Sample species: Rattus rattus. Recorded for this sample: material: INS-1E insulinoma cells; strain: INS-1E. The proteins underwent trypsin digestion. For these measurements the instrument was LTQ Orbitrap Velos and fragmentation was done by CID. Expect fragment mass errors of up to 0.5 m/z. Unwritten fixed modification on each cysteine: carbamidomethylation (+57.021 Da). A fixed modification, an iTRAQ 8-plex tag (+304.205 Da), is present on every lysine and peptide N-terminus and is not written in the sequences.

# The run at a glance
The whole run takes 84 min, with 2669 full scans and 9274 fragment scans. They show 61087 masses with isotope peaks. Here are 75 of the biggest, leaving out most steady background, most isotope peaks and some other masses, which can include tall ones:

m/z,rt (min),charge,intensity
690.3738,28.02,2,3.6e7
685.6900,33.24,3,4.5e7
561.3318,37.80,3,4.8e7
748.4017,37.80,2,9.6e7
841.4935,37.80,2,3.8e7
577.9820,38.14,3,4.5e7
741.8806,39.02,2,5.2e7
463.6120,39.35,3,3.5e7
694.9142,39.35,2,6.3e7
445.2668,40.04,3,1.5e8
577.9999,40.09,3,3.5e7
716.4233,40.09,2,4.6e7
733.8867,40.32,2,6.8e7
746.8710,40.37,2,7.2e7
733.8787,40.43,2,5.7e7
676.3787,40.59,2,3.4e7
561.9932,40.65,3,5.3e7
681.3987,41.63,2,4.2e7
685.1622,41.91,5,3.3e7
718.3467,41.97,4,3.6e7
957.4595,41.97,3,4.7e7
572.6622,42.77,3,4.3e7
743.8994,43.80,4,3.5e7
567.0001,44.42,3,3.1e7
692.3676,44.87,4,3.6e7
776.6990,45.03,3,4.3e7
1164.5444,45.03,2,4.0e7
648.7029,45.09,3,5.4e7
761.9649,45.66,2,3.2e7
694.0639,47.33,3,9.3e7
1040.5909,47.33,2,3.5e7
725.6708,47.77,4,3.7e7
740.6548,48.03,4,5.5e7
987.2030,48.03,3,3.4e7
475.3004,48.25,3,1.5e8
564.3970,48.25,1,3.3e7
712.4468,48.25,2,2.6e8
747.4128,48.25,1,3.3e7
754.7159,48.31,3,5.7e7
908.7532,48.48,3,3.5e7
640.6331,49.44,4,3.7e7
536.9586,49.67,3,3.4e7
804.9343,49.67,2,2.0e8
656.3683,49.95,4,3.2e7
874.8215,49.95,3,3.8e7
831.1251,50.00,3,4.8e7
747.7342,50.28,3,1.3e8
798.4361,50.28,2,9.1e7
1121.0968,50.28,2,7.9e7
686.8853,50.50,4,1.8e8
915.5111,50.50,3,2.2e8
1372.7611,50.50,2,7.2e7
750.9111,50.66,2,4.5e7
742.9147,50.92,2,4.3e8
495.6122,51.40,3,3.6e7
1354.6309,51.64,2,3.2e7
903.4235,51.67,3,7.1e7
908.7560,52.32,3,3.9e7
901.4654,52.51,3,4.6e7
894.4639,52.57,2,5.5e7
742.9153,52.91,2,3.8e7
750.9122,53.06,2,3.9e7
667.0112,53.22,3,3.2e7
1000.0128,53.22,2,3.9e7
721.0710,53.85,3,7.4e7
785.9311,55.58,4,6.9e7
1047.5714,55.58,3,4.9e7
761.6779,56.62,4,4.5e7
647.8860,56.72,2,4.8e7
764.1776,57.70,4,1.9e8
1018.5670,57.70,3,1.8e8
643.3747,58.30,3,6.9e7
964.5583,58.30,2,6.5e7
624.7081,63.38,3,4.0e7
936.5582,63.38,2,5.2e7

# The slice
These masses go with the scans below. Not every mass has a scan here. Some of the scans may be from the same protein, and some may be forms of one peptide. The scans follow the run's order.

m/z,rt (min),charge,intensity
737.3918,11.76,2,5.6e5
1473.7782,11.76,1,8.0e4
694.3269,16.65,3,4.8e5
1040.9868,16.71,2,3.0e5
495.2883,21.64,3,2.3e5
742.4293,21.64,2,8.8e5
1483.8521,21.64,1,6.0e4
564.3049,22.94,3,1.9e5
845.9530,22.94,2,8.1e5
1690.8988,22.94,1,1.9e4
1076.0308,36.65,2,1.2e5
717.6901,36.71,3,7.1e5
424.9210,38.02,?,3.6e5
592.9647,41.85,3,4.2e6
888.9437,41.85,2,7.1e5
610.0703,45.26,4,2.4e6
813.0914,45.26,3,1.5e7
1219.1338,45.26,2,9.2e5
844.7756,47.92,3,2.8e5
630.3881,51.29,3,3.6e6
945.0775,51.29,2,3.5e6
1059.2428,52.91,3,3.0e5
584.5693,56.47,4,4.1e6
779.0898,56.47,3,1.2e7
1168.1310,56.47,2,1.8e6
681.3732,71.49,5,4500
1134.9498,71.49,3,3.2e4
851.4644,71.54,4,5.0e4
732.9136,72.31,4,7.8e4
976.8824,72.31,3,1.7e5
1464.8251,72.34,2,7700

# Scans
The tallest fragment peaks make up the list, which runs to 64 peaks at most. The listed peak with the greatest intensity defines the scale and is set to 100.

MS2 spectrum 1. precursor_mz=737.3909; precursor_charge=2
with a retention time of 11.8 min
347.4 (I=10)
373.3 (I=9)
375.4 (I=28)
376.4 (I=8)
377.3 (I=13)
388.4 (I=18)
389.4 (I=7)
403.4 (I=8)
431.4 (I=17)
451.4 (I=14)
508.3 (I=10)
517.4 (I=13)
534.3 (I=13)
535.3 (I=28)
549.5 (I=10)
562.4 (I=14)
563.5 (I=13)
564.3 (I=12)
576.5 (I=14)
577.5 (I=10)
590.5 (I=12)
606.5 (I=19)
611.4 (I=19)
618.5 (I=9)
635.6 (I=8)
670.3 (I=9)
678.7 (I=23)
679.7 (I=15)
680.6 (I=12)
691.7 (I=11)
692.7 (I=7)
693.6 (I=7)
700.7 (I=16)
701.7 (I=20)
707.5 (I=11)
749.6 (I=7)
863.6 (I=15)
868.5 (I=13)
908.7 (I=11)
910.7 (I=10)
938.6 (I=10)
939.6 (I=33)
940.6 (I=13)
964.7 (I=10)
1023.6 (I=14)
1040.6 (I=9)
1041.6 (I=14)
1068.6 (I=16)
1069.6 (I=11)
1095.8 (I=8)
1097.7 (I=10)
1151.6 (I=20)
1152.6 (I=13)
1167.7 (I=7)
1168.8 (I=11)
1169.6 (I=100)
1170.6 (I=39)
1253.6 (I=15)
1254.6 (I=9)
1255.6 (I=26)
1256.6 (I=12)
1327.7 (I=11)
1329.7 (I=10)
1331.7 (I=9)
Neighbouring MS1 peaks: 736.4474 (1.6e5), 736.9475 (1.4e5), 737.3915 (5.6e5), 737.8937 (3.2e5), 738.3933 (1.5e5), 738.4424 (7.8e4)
Fragment assignments:
451.4  y1 +K
611.4  y2 +C
868.5  y4 +EQ
939.6  y5 +A
1068.6  y6 +E
535.3  b2 +TE
606.5  b3 +A
863.6  b5 +EQ
1023.6  b6 +C
517.4  b2-H2O
940.6  y5+i
1069.6  y6+i
Best candidate: TEAEQCK, fairly high
Protein: U5 small nuclear ribonucleoprotein 200 kDa helicase (Snrnp200, F1LNJ2, Rattus norvegicus)

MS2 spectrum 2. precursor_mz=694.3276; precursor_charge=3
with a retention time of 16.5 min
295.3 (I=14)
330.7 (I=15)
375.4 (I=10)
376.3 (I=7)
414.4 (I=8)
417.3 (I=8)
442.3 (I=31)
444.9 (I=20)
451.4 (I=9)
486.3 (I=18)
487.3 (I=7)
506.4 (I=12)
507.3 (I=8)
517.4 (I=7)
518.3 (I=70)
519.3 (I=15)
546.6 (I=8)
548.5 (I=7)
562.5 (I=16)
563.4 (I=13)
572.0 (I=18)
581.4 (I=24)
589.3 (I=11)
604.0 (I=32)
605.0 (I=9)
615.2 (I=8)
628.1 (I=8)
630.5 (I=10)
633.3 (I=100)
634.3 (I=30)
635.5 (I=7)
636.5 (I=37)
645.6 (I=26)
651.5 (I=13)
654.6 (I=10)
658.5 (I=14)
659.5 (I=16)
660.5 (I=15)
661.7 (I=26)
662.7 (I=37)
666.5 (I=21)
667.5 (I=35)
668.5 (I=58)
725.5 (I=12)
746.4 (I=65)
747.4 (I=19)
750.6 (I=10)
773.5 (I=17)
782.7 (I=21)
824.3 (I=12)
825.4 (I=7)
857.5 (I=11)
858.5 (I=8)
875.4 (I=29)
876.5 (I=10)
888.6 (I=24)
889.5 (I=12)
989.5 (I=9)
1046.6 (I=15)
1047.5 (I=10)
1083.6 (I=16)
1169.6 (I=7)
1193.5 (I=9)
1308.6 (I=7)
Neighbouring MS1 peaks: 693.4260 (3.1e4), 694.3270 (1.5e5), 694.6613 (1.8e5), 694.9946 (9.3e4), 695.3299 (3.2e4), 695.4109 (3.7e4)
Fragment assignments:
417.3  y3 +QNR
518.3  y4 +T
633.3  y5 +D
746.4  y6 +I
875.4  y7 +E
989.5  y8 +N
1046.6  y9 +G
1193.5  y10 +M[+15.9949]
1308.6  y11 +D
442.3  b1 +H
589.3  b2 +M[+15.9949]
295.3  b2²⁺
330.7  b3²⁺ +A
444.9  b5²⁺ +LD
604.0  b8²⁺ +M[+15.9949]GN
668.5  b9²⁺ +E
782.7  b11²⁺ +ID
857.5  y7-H2O
486.3  y8-H2O²⁺
659.5  b9-H2O²⁺
414.4  a1
773.5  b4 or b11-H2O²⁺
519.3  y4+i
634.3  y5+i
747.4  y6+i
876.5  y7+i
1047.5  y9+i
Best candidate: HM[+15.9949]ALDM[+15.9949]GNEIDTQNR, high
Protein: Synaptosomal-associated protein 25 (Snap25, P60881, Rattus norvegicus)

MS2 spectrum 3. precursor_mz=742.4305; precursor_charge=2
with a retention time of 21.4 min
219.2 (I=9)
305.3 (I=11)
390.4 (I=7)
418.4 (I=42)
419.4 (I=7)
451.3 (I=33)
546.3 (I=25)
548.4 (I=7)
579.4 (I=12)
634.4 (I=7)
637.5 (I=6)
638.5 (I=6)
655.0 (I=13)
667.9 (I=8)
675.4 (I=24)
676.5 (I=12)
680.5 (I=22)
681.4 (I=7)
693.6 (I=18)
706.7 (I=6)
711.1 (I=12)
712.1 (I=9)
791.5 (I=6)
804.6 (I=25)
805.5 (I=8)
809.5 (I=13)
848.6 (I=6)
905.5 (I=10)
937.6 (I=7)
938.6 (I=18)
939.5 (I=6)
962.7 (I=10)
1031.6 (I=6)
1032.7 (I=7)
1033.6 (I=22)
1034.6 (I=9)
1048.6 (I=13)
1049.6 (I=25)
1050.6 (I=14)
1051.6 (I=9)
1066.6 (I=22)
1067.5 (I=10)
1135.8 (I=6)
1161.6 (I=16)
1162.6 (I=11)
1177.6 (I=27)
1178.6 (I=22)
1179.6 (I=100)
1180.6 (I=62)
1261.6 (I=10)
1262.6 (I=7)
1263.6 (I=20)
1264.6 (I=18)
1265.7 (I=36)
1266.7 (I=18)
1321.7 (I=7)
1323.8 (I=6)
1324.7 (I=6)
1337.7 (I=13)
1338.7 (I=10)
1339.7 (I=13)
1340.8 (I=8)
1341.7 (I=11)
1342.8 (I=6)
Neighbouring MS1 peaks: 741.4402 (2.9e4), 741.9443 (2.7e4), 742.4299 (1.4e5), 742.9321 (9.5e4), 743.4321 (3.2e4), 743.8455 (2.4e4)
Fragment assignments:
451.3  y1 +K
579.4  y3 +GA
680.5  y4 +T
809.5  y5 +E
938.6  y6 +E
1066.6  y7 +Q
418.4  b1 +L
546.3  b2 +Q
675.4  b3 +E
804.6  b4 +E
905.5  b5 +T
962.7  b6 +G
1033.6  b7 +A
791.5  y5-H2O
1048.6  y7-H2O
1049.6  y7-NH3
390.4  a1
419.4  b1+i
676.5  b3+i
681.4  y4+i
805.5  b4+i
939.5  y6+i
1034.6  b7+i
1050.6  y7-NH3+i
1067.5  y7+i
Best candidate: LQEETGAK, fairly high
Protein: KH domain-containing, RNA-binding, signal transduction-associated protein 1 (Khdrbs1, Q91V33, Rattus norvegicus) (or a close relative)

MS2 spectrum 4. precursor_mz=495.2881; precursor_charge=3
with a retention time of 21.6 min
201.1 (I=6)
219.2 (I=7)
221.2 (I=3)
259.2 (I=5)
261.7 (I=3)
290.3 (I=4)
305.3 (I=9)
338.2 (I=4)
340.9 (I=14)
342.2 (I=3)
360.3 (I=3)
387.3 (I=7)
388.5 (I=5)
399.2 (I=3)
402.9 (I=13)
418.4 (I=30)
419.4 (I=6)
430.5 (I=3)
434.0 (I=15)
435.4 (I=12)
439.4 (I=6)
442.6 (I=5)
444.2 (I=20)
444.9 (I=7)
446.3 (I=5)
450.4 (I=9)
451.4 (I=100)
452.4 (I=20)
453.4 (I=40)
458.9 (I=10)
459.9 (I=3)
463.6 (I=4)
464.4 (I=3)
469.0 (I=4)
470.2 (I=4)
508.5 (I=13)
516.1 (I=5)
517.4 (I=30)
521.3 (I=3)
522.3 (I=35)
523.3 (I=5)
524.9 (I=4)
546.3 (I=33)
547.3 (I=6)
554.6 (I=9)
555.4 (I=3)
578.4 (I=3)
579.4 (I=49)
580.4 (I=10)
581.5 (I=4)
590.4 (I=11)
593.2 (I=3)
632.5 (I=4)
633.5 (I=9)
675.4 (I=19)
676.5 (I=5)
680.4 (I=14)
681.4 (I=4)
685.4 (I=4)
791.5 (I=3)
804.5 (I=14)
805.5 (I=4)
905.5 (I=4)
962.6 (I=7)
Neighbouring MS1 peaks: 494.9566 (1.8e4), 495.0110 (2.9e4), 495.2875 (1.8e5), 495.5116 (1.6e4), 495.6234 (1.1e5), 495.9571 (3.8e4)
Same neutral mass as scan 3, in a different charge state and at about the same time. Shared peaks include scan 3's b2, b3, b4, b5, b6, y1, y3 and y4.
Fragment assignments:
451.4  y1 +K
522.3  y2 +A
261.7  y2²⁺
579.4  y3 +G
680.4  y4 +T
340.9  y4²⁺
418.4  b1 +L
546.3  b2 +Q
675.4  b3 +E
804.5  b4 +E
402.9  b4²⁺
905.5  b5 +T
453.4  b5²⁺
962.6  b6 +G
517.4  b7²⁺ +A
791.5  y5-H2O
444.2  b5-H2O²⁺
508.5  b7-H2O²⁺
419.4  b1+i
452.4  y1+i
523.3  y2+i
547.3  b2+i
580.4  y3+i
676.5  b3+i
681.4  y4+i
805.5  b4+i
Best candidate: LQEETGAK, fairly high or IEQETQK, very low
Protein: KH domain-containing, RNA-binding, signal transduction-associated protein 1 (Khdrbs1, Q91V33, Rattus norvegicus) (or a close relative)

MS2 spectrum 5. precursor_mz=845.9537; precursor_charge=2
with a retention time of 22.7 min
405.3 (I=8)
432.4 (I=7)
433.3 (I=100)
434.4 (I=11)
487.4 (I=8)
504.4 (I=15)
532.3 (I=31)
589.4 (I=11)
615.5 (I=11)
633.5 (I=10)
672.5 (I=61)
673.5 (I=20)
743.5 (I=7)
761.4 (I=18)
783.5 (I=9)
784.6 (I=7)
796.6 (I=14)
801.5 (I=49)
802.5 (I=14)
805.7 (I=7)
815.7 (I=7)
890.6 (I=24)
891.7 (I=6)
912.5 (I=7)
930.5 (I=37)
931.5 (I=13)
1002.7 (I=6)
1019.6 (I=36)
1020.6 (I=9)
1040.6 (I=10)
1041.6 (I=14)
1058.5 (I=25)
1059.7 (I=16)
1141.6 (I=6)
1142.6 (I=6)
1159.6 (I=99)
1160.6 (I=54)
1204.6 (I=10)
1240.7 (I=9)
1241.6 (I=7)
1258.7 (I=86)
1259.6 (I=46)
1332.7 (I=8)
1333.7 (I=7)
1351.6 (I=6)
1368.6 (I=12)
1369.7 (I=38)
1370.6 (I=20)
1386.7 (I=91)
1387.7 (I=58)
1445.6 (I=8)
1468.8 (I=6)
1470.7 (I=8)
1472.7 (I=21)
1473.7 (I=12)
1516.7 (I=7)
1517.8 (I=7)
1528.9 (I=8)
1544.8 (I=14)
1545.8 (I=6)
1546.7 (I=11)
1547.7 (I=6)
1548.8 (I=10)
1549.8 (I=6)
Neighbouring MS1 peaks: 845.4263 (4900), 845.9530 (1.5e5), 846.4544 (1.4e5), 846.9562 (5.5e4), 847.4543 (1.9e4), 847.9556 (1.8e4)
Fragment assignments:
487.4  y4
672.5  y6 +GQ
801.5  y7 +E
930.5  y8 +E
1058.5  y9 +Q
1159.6  y10 +T
1258.7  y11 +V
433.3  b1 +Q
532.3  b2 +V
633.5  b3 +T
761.4  b4 +Q
890.6  b5 +E
1019.6  b6 +E
1204.6  b8 +GQ
1332.7  b9 +Q
1516.7  b11 +LA
783.5  y7-H2O
912.5  y8-H2O
1040.6  y9-H2O
1041.6  y9-NH3
1141.6  y10-H2O
1240.7  y11-H2O
743.5  b4-H2O
405.3  a1
504.4  a2
615.5  b3-H2O or y5
434.4  b1+i
673.5  y6+i
802.5  y7+i
891.7  b5+i
931.5  y8+i
1020.6  b6+i
1059.7  y9+i
1160.6  y10+i
1259.6  y11+i
1333.7  b9+i
1517.8  b11+i
Best candidate: QVTQEEGQQLAR, high
Protein: RCG40097 (Rras2, F7ESH4, Rattus norvegicus)

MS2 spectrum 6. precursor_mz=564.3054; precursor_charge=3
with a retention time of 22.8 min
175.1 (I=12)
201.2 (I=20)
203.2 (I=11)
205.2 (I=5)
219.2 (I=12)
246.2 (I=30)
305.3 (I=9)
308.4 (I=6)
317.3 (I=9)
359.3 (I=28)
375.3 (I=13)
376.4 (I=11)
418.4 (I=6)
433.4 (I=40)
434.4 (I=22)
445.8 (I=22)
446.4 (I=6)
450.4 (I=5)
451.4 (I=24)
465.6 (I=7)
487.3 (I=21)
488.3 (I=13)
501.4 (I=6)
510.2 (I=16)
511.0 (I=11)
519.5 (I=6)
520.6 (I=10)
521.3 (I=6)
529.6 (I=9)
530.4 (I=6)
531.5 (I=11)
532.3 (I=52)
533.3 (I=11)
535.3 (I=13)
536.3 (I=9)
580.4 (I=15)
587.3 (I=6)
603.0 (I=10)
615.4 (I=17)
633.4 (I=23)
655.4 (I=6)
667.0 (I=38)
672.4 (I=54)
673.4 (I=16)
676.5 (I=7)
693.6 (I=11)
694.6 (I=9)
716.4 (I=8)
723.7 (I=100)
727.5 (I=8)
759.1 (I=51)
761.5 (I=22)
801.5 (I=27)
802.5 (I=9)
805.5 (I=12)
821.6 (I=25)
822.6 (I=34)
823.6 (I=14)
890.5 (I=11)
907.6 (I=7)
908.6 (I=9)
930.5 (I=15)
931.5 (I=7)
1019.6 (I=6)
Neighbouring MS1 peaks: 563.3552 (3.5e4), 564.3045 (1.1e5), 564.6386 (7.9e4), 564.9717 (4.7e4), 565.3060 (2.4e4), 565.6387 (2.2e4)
The same neutral mass as scan 5, at another charge and at about the same time. Recurring here: scan 5's b3, b4, b5, b6, y4, y6, y7 and y8.
Fragment assignments:
175.1  y1 +R
246.2  y2 +A
359.3  y3 +L
487.3  y4 +Q
615.4  y5 +Q
308.4  y5²⁺
672.4  y6 +G
801.5  y7 +E
930.5  y8 +E
580.4  y10²⁺ +TQ
433.4  b1 +Q
532.3  b2 +V
633.4  b3 +T
761.5  b4 +Q
890.5  b5 +E
1019.6  b6 +E
603.0  b8²⁺ +GQ
667.0  b9²⁺ +Q
723.7  b10²⁺ +L
759.1  b11²⁺ +A
655.4  y6-NH3
501.4  b6-H2O²⁺
533.3  b2+i
673.4  y6+i
802.5  y7+i
931.5  y8+i
Best candidate: QVTQEEGQQLAR, high
Protein: RCG40097 (Rras2, F7ESH4, Rattus norvegicus)

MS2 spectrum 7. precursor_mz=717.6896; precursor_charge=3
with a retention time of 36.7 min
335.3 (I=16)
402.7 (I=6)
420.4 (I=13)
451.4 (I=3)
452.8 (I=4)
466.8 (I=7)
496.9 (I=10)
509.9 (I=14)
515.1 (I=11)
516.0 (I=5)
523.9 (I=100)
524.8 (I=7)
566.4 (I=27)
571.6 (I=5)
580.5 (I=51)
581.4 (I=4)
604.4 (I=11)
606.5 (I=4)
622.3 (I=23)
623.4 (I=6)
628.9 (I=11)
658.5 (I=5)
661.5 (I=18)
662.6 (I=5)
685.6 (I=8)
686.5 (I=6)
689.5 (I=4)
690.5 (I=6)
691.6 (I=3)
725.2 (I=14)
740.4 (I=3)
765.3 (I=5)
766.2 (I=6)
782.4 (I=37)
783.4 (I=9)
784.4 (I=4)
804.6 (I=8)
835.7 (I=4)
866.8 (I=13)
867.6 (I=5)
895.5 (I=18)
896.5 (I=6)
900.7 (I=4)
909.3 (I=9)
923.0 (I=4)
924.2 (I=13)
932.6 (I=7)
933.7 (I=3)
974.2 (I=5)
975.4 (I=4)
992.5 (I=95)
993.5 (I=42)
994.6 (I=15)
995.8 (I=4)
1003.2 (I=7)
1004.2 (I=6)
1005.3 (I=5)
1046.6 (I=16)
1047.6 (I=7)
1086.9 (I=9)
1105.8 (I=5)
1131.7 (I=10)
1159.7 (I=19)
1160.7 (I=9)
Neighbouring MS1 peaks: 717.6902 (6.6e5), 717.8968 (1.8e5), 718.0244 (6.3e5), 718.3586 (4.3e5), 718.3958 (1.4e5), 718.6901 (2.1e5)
Fragment assignments:
335.3  y2 +CR
622.3  y5 +GTE
782.4  y6 +C
895.5  y7 +L
992.5  y8 +P
496.9  y8²⁺
866.8  y14²⁺
420.4  b1 +D
804.6  b4 +RVE
932.6  b5 +Q
1046.6  b6 +N
523.9  b6²⁺
1159.7  b7 +L
580.5  b7²⁺
628.9  b8²⁺ +P
685.6  b9²⁺ +L
909.3  b13²⁺
604.4  y5-H2O
658.5  b3-NH3
623.4  y5+i
783.4  y6+i
896.5  y7+i
933.7  b5+i
993.5  y8+i
1047.6  b6+i
1160.7  b7+i
Best candidate: DRVEQNLPLCGTECR, high
Protein: Protein AAR2 homolog (Aar2, A0A0G2K0P7, Rattus norvegicus)

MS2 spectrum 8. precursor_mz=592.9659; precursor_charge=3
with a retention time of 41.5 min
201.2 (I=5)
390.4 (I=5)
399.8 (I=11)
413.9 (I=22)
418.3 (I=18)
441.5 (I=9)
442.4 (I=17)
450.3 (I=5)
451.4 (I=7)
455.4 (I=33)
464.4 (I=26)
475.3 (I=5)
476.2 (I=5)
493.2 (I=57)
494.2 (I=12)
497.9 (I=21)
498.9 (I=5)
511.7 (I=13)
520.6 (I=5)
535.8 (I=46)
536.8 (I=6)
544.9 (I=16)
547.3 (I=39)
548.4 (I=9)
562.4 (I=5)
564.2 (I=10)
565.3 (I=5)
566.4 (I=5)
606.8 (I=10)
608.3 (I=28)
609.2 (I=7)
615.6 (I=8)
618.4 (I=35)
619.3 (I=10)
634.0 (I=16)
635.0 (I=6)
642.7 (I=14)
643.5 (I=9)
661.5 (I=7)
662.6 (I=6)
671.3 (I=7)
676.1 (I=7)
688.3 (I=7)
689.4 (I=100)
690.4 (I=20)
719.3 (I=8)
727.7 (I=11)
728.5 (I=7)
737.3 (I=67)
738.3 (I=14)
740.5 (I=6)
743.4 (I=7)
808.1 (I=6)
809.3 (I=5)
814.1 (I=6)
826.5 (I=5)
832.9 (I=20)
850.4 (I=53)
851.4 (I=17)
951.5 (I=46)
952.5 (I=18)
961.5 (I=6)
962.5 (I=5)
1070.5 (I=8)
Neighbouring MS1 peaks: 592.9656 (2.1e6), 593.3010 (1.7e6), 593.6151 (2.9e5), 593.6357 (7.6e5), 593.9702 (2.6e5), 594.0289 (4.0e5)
Fragment assignments:
493.2  y4
608.3  y5 +D
737.3  y6 +E
850.4  y7 +L
951.5  y8 +T
544.9  y9²⁺ +H
418.3  b1 +L
547.3  b2 +E
618.4  b3 +A
689.4  b4 +A
826.5  b5 +H
413.9  b5²⁺
464.4  b6²⁺ +T
642.7  b9²⁺ +LED
475.3  y4-H2O
719.3  y6-H2O
1070.5  y9-H2O
535.8  y9-H2O²⁺
606.8  y11-H2O²⁺
455.4  b6-H2O²⁺
634.0  b9-H2O²⁺
390.4  a1
494.2  y4+i
548.4  b2+i
609.2  y5+i
619.3  b3+i
690.4  b4+i
738.3  y6+i
851.4  y7+i
952.5  y8+i
Best candidate: LEAAHTLEDCASR, high
Protein: Kinesin light chain (Klc2, A0A8I5Y868, Rattus norvegicus)

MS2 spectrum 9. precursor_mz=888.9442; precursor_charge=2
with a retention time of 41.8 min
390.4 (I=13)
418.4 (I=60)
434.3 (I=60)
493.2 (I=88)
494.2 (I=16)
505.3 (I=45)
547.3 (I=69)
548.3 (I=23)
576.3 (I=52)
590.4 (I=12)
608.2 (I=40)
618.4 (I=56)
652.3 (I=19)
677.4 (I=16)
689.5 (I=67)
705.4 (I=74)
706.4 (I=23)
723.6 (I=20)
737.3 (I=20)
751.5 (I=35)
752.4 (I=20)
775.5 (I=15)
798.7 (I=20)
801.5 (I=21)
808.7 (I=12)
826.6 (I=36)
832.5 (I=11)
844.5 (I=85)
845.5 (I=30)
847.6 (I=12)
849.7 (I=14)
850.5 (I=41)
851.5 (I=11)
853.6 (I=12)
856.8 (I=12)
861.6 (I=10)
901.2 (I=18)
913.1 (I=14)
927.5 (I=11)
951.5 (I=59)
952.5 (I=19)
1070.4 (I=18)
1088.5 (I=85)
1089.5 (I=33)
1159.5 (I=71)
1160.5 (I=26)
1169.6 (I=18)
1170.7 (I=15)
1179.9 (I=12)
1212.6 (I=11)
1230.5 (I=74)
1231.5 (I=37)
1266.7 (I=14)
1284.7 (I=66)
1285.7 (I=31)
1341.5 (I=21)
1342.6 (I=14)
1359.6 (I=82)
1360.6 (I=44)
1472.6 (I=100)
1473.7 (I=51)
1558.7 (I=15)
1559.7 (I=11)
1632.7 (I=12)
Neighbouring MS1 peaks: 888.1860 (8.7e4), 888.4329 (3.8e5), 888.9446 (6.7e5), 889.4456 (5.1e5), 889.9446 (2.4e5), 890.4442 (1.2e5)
Same neutral mass as scan 8, at another charge and at about the same time. Recurring here: scan 8's b3, b4, b5, y4, y5, y6, y7 and y8.
Fragment assignments:
493.2  y4
608.2  y5 +D
737.3  y6 +E
850.5  y7 +L
951.5  y8 +T
1088.5  y9 +H
1159.5  y10 +A
1230.5  y11 +A
1359.6  y12 +E
418.4  b1 +L
547.3  b2 +E
618.4  b3 +A
689.5  b4 +A
826.6  b5 +H
927.5  b6 +T
1169.6  b8 +LE
1284.7  b9 +D
1070.4  y9-H2O
1212.6  y11-H2O
1341.5  y12-H2O
1266.7  b9-H2O
390.4  a1
590.4  a3
494.2  y4+i
548.3  b2+i
851.5  y7+i
952.5  y8+i
1089.5  y9+i
1160.5  y10+i
1170.7  b8+i
1231.5  y11+i
1285.7  b9+i
1360.6  y12+i
Best candidate: LEAAHTLEDCASR, high
Protein: Kinesin light chain (Klc2, A0A8I5Y868, Rattus norvegicus)

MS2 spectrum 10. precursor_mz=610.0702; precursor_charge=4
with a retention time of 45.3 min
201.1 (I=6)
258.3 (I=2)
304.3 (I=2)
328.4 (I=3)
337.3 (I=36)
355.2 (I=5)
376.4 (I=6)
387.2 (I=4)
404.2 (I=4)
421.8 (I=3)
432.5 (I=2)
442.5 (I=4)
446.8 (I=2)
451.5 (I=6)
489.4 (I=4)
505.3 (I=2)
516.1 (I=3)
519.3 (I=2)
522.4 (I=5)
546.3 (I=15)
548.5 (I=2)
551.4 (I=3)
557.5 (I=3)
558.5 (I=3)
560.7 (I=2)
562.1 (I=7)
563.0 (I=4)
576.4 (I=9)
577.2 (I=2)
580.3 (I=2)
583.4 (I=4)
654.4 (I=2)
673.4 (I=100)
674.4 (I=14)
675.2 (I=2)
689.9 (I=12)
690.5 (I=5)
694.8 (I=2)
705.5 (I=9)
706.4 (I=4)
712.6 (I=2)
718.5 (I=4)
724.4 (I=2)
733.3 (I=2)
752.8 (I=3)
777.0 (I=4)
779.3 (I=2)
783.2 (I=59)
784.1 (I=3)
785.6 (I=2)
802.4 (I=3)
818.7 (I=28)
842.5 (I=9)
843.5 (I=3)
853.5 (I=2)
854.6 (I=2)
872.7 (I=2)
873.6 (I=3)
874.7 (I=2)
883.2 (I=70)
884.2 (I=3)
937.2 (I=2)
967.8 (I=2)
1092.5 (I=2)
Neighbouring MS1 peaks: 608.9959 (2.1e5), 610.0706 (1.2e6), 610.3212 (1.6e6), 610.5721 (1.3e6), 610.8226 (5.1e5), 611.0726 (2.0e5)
Fragment assignments:
519.3  y4
576.4  y5 +G
673.4  y6 +P
802.4  y7 +E
873.6  y8 +A
376.4  b1 +A
489.4  b2 +L
654.4  b10²⁺
718.5  b12²⁺ +AG
783.2  b13²⁺ +E
818.7  b14²⁺ +A
337.3  y6²⁺ or b4²⁺
689.9  b11²⁺ or y13-H2O²⁺
883.2  b15²⁺ or y17²⁺
577.2  y5+i
674.4  y6+i
874.7  y8+i
Best candidate: ALLAPLASHEAGEAEPGSQER, high
Protein: Kinesin light chain (Klc2, A0A8I5Y868, Rattus norvegicus)

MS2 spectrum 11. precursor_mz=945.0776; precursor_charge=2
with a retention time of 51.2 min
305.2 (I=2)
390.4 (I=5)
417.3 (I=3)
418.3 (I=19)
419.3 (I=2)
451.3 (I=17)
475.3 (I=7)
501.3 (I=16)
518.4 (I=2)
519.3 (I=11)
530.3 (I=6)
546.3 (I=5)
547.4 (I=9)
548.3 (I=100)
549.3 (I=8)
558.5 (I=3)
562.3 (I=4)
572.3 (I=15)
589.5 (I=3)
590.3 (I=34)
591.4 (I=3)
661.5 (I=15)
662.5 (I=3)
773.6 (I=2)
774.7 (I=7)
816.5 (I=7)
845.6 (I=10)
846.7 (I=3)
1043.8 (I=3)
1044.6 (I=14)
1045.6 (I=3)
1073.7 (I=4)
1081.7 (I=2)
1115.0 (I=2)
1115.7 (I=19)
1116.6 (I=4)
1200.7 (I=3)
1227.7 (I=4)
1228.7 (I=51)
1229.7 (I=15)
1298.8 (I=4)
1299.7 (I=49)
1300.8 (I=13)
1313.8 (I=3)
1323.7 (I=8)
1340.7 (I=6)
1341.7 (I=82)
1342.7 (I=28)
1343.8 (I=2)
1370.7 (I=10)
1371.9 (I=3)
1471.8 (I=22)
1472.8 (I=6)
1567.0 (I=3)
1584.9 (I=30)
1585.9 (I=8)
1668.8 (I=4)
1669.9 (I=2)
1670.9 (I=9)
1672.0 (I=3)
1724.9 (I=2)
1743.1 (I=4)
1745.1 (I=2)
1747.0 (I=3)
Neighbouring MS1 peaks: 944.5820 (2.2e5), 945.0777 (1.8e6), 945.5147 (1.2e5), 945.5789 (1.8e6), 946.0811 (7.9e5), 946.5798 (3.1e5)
Fragment assignments:
451.3  y1 +K
548.3  y2 +P
661.5  y3 +L
774.7  y4 +L
845.6  y5 +A
1073.7  y7 +EV
1299.7  y9 +PE
1370.7  y10 +A
1471.8  y11 +T
418.3  b1 +L
519.3  b2 +T
590.3  b3 +A
816.5  b5 +PE
1044.6  b7 +EV
1115.7  b8 +A
1228.7  b9 +L
1341.7  b10 +L
530.3  y2-H2O
501.3  b2-H2O
572.3  b3-H2O
1323.7  b10-H2O
390.4  a1
562.3  a3
1200.7  a9
1313.8  a10
419.3  b1+i
549.3  y2+i
591.4  b3+i
662.5  y3+i
846.7  y5+i
1045.6  b7+i
1116.6  b8+i
1229.7  b9+i
1300.8  y9+i
1342.7  b10+i
1371.9  y10+i
1472.8  y11+i
Best candidate: LTAPEEVALLPK, high
Protein: 5-formyltetrahydrofolate cyclo-ligase (Mthfs, A0ABK0LXC0, Rattus norvegicus)

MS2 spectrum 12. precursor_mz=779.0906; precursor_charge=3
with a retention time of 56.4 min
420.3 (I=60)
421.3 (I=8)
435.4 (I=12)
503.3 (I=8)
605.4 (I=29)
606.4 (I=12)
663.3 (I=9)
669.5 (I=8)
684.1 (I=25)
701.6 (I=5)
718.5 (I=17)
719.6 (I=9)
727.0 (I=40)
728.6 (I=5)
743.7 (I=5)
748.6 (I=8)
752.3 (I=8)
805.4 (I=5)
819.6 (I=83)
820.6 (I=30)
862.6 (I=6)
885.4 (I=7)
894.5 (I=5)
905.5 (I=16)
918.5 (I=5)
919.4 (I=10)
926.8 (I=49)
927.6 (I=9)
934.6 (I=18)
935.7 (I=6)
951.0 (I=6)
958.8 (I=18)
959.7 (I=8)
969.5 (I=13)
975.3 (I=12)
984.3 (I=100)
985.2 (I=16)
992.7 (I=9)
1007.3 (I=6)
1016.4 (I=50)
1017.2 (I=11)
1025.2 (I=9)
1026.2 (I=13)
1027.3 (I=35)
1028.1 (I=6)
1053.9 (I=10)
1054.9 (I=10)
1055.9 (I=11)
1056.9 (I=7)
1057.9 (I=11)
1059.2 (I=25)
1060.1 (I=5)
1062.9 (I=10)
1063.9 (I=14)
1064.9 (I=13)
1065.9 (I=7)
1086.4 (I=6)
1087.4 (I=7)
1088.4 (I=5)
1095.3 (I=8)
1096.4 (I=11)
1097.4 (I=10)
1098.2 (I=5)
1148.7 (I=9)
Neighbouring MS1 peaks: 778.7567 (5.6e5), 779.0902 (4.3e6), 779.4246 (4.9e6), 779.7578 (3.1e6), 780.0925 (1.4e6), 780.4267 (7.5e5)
Fragment assignments:
435.4  y3 +FLR
605.4  y5 +GL
718.5  y6 +L
819.6  y7 +T
934.6  y8 +D
684.1  y9²⁺ +K
748.6  y10²⁺ +E
958.8  y13²⁺ +M[+15.9949]CL
420.3  b1 +D
969.5  b5
894.5  b10²⁺
951.0  b11²⁺ +L
421.3  b1+i
606.4  y5+i
719.6  y6+i
820.6  y7+i
935.7  y8+i
Best candidate: DM[+15.9949]CLEKDTLGLFLR, high
Protein: U5 small nuclear ribonucleoprotein 200 kDa helicase (Snrnp200, F1LNJ2, Rattus norvegicus)

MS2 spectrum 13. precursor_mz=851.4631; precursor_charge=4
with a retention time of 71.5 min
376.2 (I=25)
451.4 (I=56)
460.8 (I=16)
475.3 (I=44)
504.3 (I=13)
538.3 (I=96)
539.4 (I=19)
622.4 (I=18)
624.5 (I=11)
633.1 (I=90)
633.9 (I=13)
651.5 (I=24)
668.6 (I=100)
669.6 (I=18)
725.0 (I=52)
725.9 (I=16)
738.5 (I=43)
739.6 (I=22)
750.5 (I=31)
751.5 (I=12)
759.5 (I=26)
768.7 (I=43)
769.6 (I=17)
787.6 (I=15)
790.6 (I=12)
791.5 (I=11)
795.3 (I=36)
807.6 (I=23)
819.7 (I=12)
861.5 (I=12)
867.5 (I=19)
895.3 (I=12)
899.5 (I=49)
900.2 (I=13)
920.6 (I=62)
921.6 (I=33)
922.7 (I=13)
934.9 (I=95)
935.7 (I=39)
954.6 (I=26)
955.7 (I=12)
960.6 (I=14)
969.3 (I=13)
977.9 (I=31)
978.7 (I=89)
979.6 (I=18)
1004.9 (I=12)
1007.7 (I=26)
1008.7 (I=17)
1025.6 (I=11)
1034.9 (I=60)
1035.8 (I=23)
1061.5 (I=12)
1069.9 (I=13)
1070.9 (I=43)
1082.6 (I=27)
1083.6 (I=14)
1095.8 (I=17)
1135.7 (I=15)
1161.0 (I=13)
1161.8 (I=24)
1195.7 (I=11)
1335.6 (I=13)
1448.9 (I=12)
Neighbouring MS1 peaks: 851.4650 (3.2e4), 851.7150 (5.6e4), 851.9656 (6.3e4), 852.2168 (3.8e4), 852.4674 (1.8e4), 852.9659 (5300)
Fragment assignments:
451.4  y1 +K
538.3  y2 +S
651.5  y3 +I
738.5  y4 +S
867.5  y5 +E
954.6  y6 +S
1025.6  y7 +A
1082.6  y8 +G
1195.7  y9 +L
899.5  y14²⁺
934.9  y15²⁺ +A
977.9  y16²⁺ +S
1034.9  y17²⁺ +L
376.2  b1 +A
475.3  b2 +V
622.4  b3 +F
750.5  b4 +Q
807.6  b5 +G
920.6  b6 +L
1135.7  b8 +SQ
633.1  b9²⁺ +E
1335.6  b10 +A
668.6  b10²⁺
1448.9  b11 +L
725.0  b11²⁺
1004.9  b16²⁺
795.3  b13-H2O²⁺
1095.8  b18-H2O²⁺
539.4  y2+i
739.6  y4+i
751.5  b4+i
921.6  b6+i
955.7  y6+i
1083.6  y8+i
Best candidate: AVFQGLSQEALSACIQSLLGASESISK, high
Protein: Conserved oligomeric Golgi complex subunit 3 (Cog3, A0ABK0LEZ8, Rattus norvegicus)

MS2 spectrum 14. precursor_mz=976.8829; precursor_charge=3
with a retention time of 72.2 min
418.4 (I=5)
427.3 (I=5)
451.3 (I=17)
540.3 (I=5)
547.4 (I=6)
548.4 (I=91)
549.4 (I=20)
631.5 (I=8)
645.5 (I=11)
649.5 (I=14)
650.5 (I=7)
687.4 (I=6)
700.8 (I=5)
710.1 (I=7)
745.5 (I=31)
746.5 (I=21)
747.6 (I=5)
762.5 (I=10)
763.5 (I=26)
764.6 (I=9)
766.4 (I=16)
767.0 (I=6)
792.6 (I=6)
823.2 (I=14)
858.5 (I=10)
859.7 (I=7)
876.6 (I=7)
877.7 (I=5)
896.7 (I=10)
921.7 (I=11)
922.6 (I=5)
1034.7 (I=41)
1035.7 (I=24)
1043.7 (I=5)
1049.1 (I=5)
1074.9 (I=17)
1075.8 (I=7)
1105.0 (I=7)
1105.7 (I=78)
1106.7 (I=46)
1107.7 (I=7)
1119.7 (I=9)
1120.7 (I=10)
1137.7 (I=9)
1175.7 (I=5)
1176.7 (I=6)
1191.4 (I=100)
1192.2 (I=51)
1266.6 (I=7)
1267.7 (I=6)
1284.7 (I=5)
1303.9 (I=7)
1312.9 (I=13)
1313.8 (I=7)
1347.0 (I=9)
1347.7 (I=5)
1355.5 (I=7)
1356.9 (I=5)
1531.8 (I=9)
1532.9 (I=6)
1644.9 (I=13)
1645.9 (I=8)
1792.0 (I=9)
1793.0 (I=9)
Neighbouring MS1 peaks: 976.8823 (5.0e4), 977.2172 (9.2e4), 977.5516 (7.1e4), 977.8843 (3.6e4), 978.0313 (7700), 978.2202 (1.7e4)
Fragment assignments:
451.3  y1 +K
548.4  y2 +P
649.5  y3 +T
763.5  y4 +N
876.6  y5 +L
1137.7  y7 +CT
1284.7  y8 +F
1192.2  y18²⁺
418.4  b1 +I
792.6  b5
921.7  b6 +E
1034.7  b7 +I
1105.7  b8 +A
710.1  b11²⁺ +PSE
766.4  b12²⁺ +I
1644.9  b13 +L
823.2  b13²⁺
1792.0  b14 +F
896.7  b14²⁺
1191.4  b19²⁺
631.5  y3-H2O
745.5  y4-H2O
1119.7  y7-H2O
1120.7  y7-NH3
1074.9  b17-H2O²⁺
645.5  b4 or b10²⁺
549.4  y2+i
650.5  y3+i
764.6  y4+i
877.7  y5+i
922.6  b6+i
1035.7  b7+i
1106.7  b8+i
1645.9  b13+i
1793.0  b14+i
Best candidate: IAGVFEIAPSEILFCTLNTPK, high
Protein: PDZ domain-containing protein GIPC2 (Gipc2, Q498D9, Rattus norvegicus)

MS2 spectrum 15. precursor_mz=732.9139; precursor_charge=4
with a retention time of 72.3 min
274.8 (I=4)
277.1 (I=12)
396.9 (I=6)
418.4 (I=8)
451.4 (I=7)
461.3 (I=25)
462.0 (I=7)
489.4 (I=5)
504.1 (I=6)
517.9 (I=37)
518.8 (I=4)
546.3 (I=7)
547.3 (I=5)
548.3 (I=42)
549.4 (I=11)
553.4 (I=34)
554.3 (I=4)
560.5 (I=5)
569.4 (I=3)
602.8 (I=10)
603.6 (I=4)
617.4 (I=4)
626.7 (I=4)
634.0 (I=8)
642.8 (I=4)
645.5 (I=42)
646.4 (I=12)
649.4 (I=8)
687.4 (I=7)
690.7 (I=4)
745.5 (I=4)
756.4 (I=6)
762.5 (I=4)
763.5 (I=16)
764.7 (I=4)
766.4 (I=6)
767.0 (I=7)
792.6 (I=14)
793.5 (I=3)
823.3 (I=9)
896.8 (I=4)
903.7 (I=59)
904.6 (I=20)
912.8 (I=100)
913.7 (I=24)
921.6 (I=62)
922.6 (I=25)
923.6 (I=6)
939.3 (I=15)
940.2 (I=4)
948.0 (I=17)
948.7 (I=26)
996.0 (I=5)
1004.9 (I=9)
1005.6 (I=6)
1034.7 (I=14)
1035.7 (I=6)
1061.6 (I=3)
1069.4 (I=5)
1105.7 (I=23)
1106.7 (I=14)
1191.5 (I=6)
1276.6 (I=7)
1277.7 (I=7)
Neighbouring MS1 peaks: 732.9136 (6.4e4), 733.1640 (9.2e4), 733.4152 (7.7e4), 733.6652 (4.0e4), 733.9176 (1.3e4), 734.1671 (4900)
Same neutral mass as scan 14, in a different charge state and at about the same time. The peaks in common include scan 14's b7, b8, b13²⁺, b14²⁺, y1, y2, y3 and y4.
Fragment assignments:
451.4  y1 +K
548.3  y2 +P
274.8  y2²⁺
649.4  y3 +T
763.5  y4 +N
569.4  y7²⁺ +CTL
912.8  y13²⁺
948.0  y14²⁺ +A
1004.9  y15²⁺ +I
418.4  b1 +I
489.4  b2 +A
546.3  b3 +G
792.6  b5 +VF
921.6  b6 +E
1034.7  b7 +I
517.9  b7²⁺
1105.7  b8 +A
553.4  b8²⁺
823.3  b13²⁺
896.8  b14²⁺ +F
745.5  y4-H2O
645.5  b4 or b10²⁺
549.4  y2+i
764.7  y4+i
793.5  b5+i
922.6  b6+i
1035.7  b7+i
1106.7  b8+i
Best candidate: IAGVFEIAPSEILFCTLNTPK, high
Protein: PDZ domain-containing protein GIPC2 (Gipc2, Q498D9, Rattus norvegicus)

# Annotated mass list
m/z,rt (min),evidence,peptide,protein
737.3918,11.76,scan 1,TEAEQCK,Snrnp200
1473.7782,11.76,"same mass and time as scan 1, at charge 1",TEAEQCK,Snrnp200
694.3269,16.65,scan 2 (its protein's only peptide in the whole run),HM[+15.9949]ALDM[+15.9949]GNEIDTQNR,Snap25 (rests on one peptide)
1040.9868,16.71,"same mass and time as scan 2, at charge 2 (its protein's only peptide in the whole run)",HM[+15.9949]ALDM[+15.9949]GNEIDTQNR,Snap25 (rests on one peptide)
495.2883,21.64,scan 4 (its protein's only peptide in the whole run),LQEETGAK,Khdrbs1 (or a close relative) (rests on one peptide)
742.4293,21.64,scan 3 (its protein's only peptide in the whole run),LQEETGAK,Khdrbs1 (or a close relative) (rests on one peptide)
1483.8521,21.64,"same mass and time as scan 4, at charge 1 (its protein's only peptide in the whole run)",LQEETGAK,Khdrbs1 (or a close relative) (rests on one peptide)
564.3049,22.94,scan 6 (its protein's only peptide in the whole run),QVTQEEGQQLAR,Rras2 (rests on one peptide)
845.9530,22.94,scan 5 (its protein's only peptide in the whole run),QVTQEEGQQLAR,Rras2 (rests on one peptide)
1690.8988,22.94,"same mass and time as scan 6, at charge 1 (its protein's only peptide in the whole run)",QVTQEEGQQLAR,Rras2 (rests on one peptide)
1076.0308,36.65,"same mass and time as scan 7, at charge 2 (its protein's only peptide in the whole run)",DRVEQNLPLCGTECR,Aar2 (rests on one peptide)
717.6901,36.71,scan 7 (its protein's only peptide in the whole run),DRVEQNLPLCGTECR,Aar2 (rests on one peptide)
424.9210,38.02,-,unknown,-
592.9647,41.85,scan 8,LEAAHTLEDCASR,Klc2
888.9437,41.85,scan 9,LEAAHTLEDCASR,Klc2
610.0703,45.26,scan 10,ALLAPLASHEAGEAEPGSQER,Klc2
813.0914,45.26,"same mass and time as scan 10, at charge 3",ALLAPLASHEAGEAEPGSQER,Klc2
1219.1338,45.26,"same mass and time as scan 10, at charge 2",ALLAPLASHEAGEAEPGSQER,Klc2
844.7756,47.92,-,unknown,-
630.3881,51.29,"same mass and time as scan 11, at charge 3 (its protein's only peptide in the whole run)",LTAPEEVALLPK,Mthfs (rests on one peptide)
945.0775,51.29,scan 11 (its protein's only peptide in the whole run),LTAPEEVALLPK,Mthfs (rests on one peptide)
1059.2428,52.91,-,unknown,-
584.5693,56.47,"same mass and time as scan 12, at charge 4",DM[+15.9949]CLEKDTLGLFLR,Snrnp200
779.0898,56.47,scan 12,DM[+15.9949]CLEKDTLGLFLR,Snrnp200
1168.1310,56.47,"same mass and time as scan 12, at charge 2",DM[+15.9949]CLEKDTLGLFLR,Snrnp200
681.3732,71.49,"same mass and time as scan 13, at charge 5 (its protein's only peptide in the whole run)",AVFQGLSQEALSACIQSLLGASESISK,Cog3 (rests on one peptide)
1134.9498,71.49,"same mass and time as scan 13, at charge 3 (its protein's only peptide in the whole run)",AVFQGLSQEALSACIQSLLGASESISK,Cog3 (rests on one peptide)
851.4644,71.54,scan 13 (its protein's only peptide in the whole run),AVFQGLSQEALSACIQSLLGASESISK,Cog3 (rests on one peptide)
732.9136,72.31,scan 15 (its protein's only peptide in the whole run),IAGVFEIAPSEILFCTLNTPK,Gipc2 (rests on one peptide)
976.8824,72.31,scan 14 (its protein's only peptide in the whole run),IAGVFEIAPSEILFCTLNTPK,Gipc2 (rests on one peptide)
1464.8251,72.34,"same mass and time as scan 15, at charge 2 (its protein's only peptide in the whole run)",IAGVFEIAPSEILFCTLNTPK,Gipc2 (rests on one peptide)

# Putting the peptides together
- Scans 1 and 12: 2 peptides of U5 small nuclear ribonucleoprotein 200 kDa helicase (Snrnp200, F1LNJ2, Rattus norvegicus). These scans cover residues 740-753 and 764-770 of its 2139 residues.
- Scans 8, 9 and 10: 2 peptides of Kinesin light chain (Klc2, A0A8I5Y868, Rattus norvegicus). These scans cover residues 107-127 and 535-547 of its 692 residues.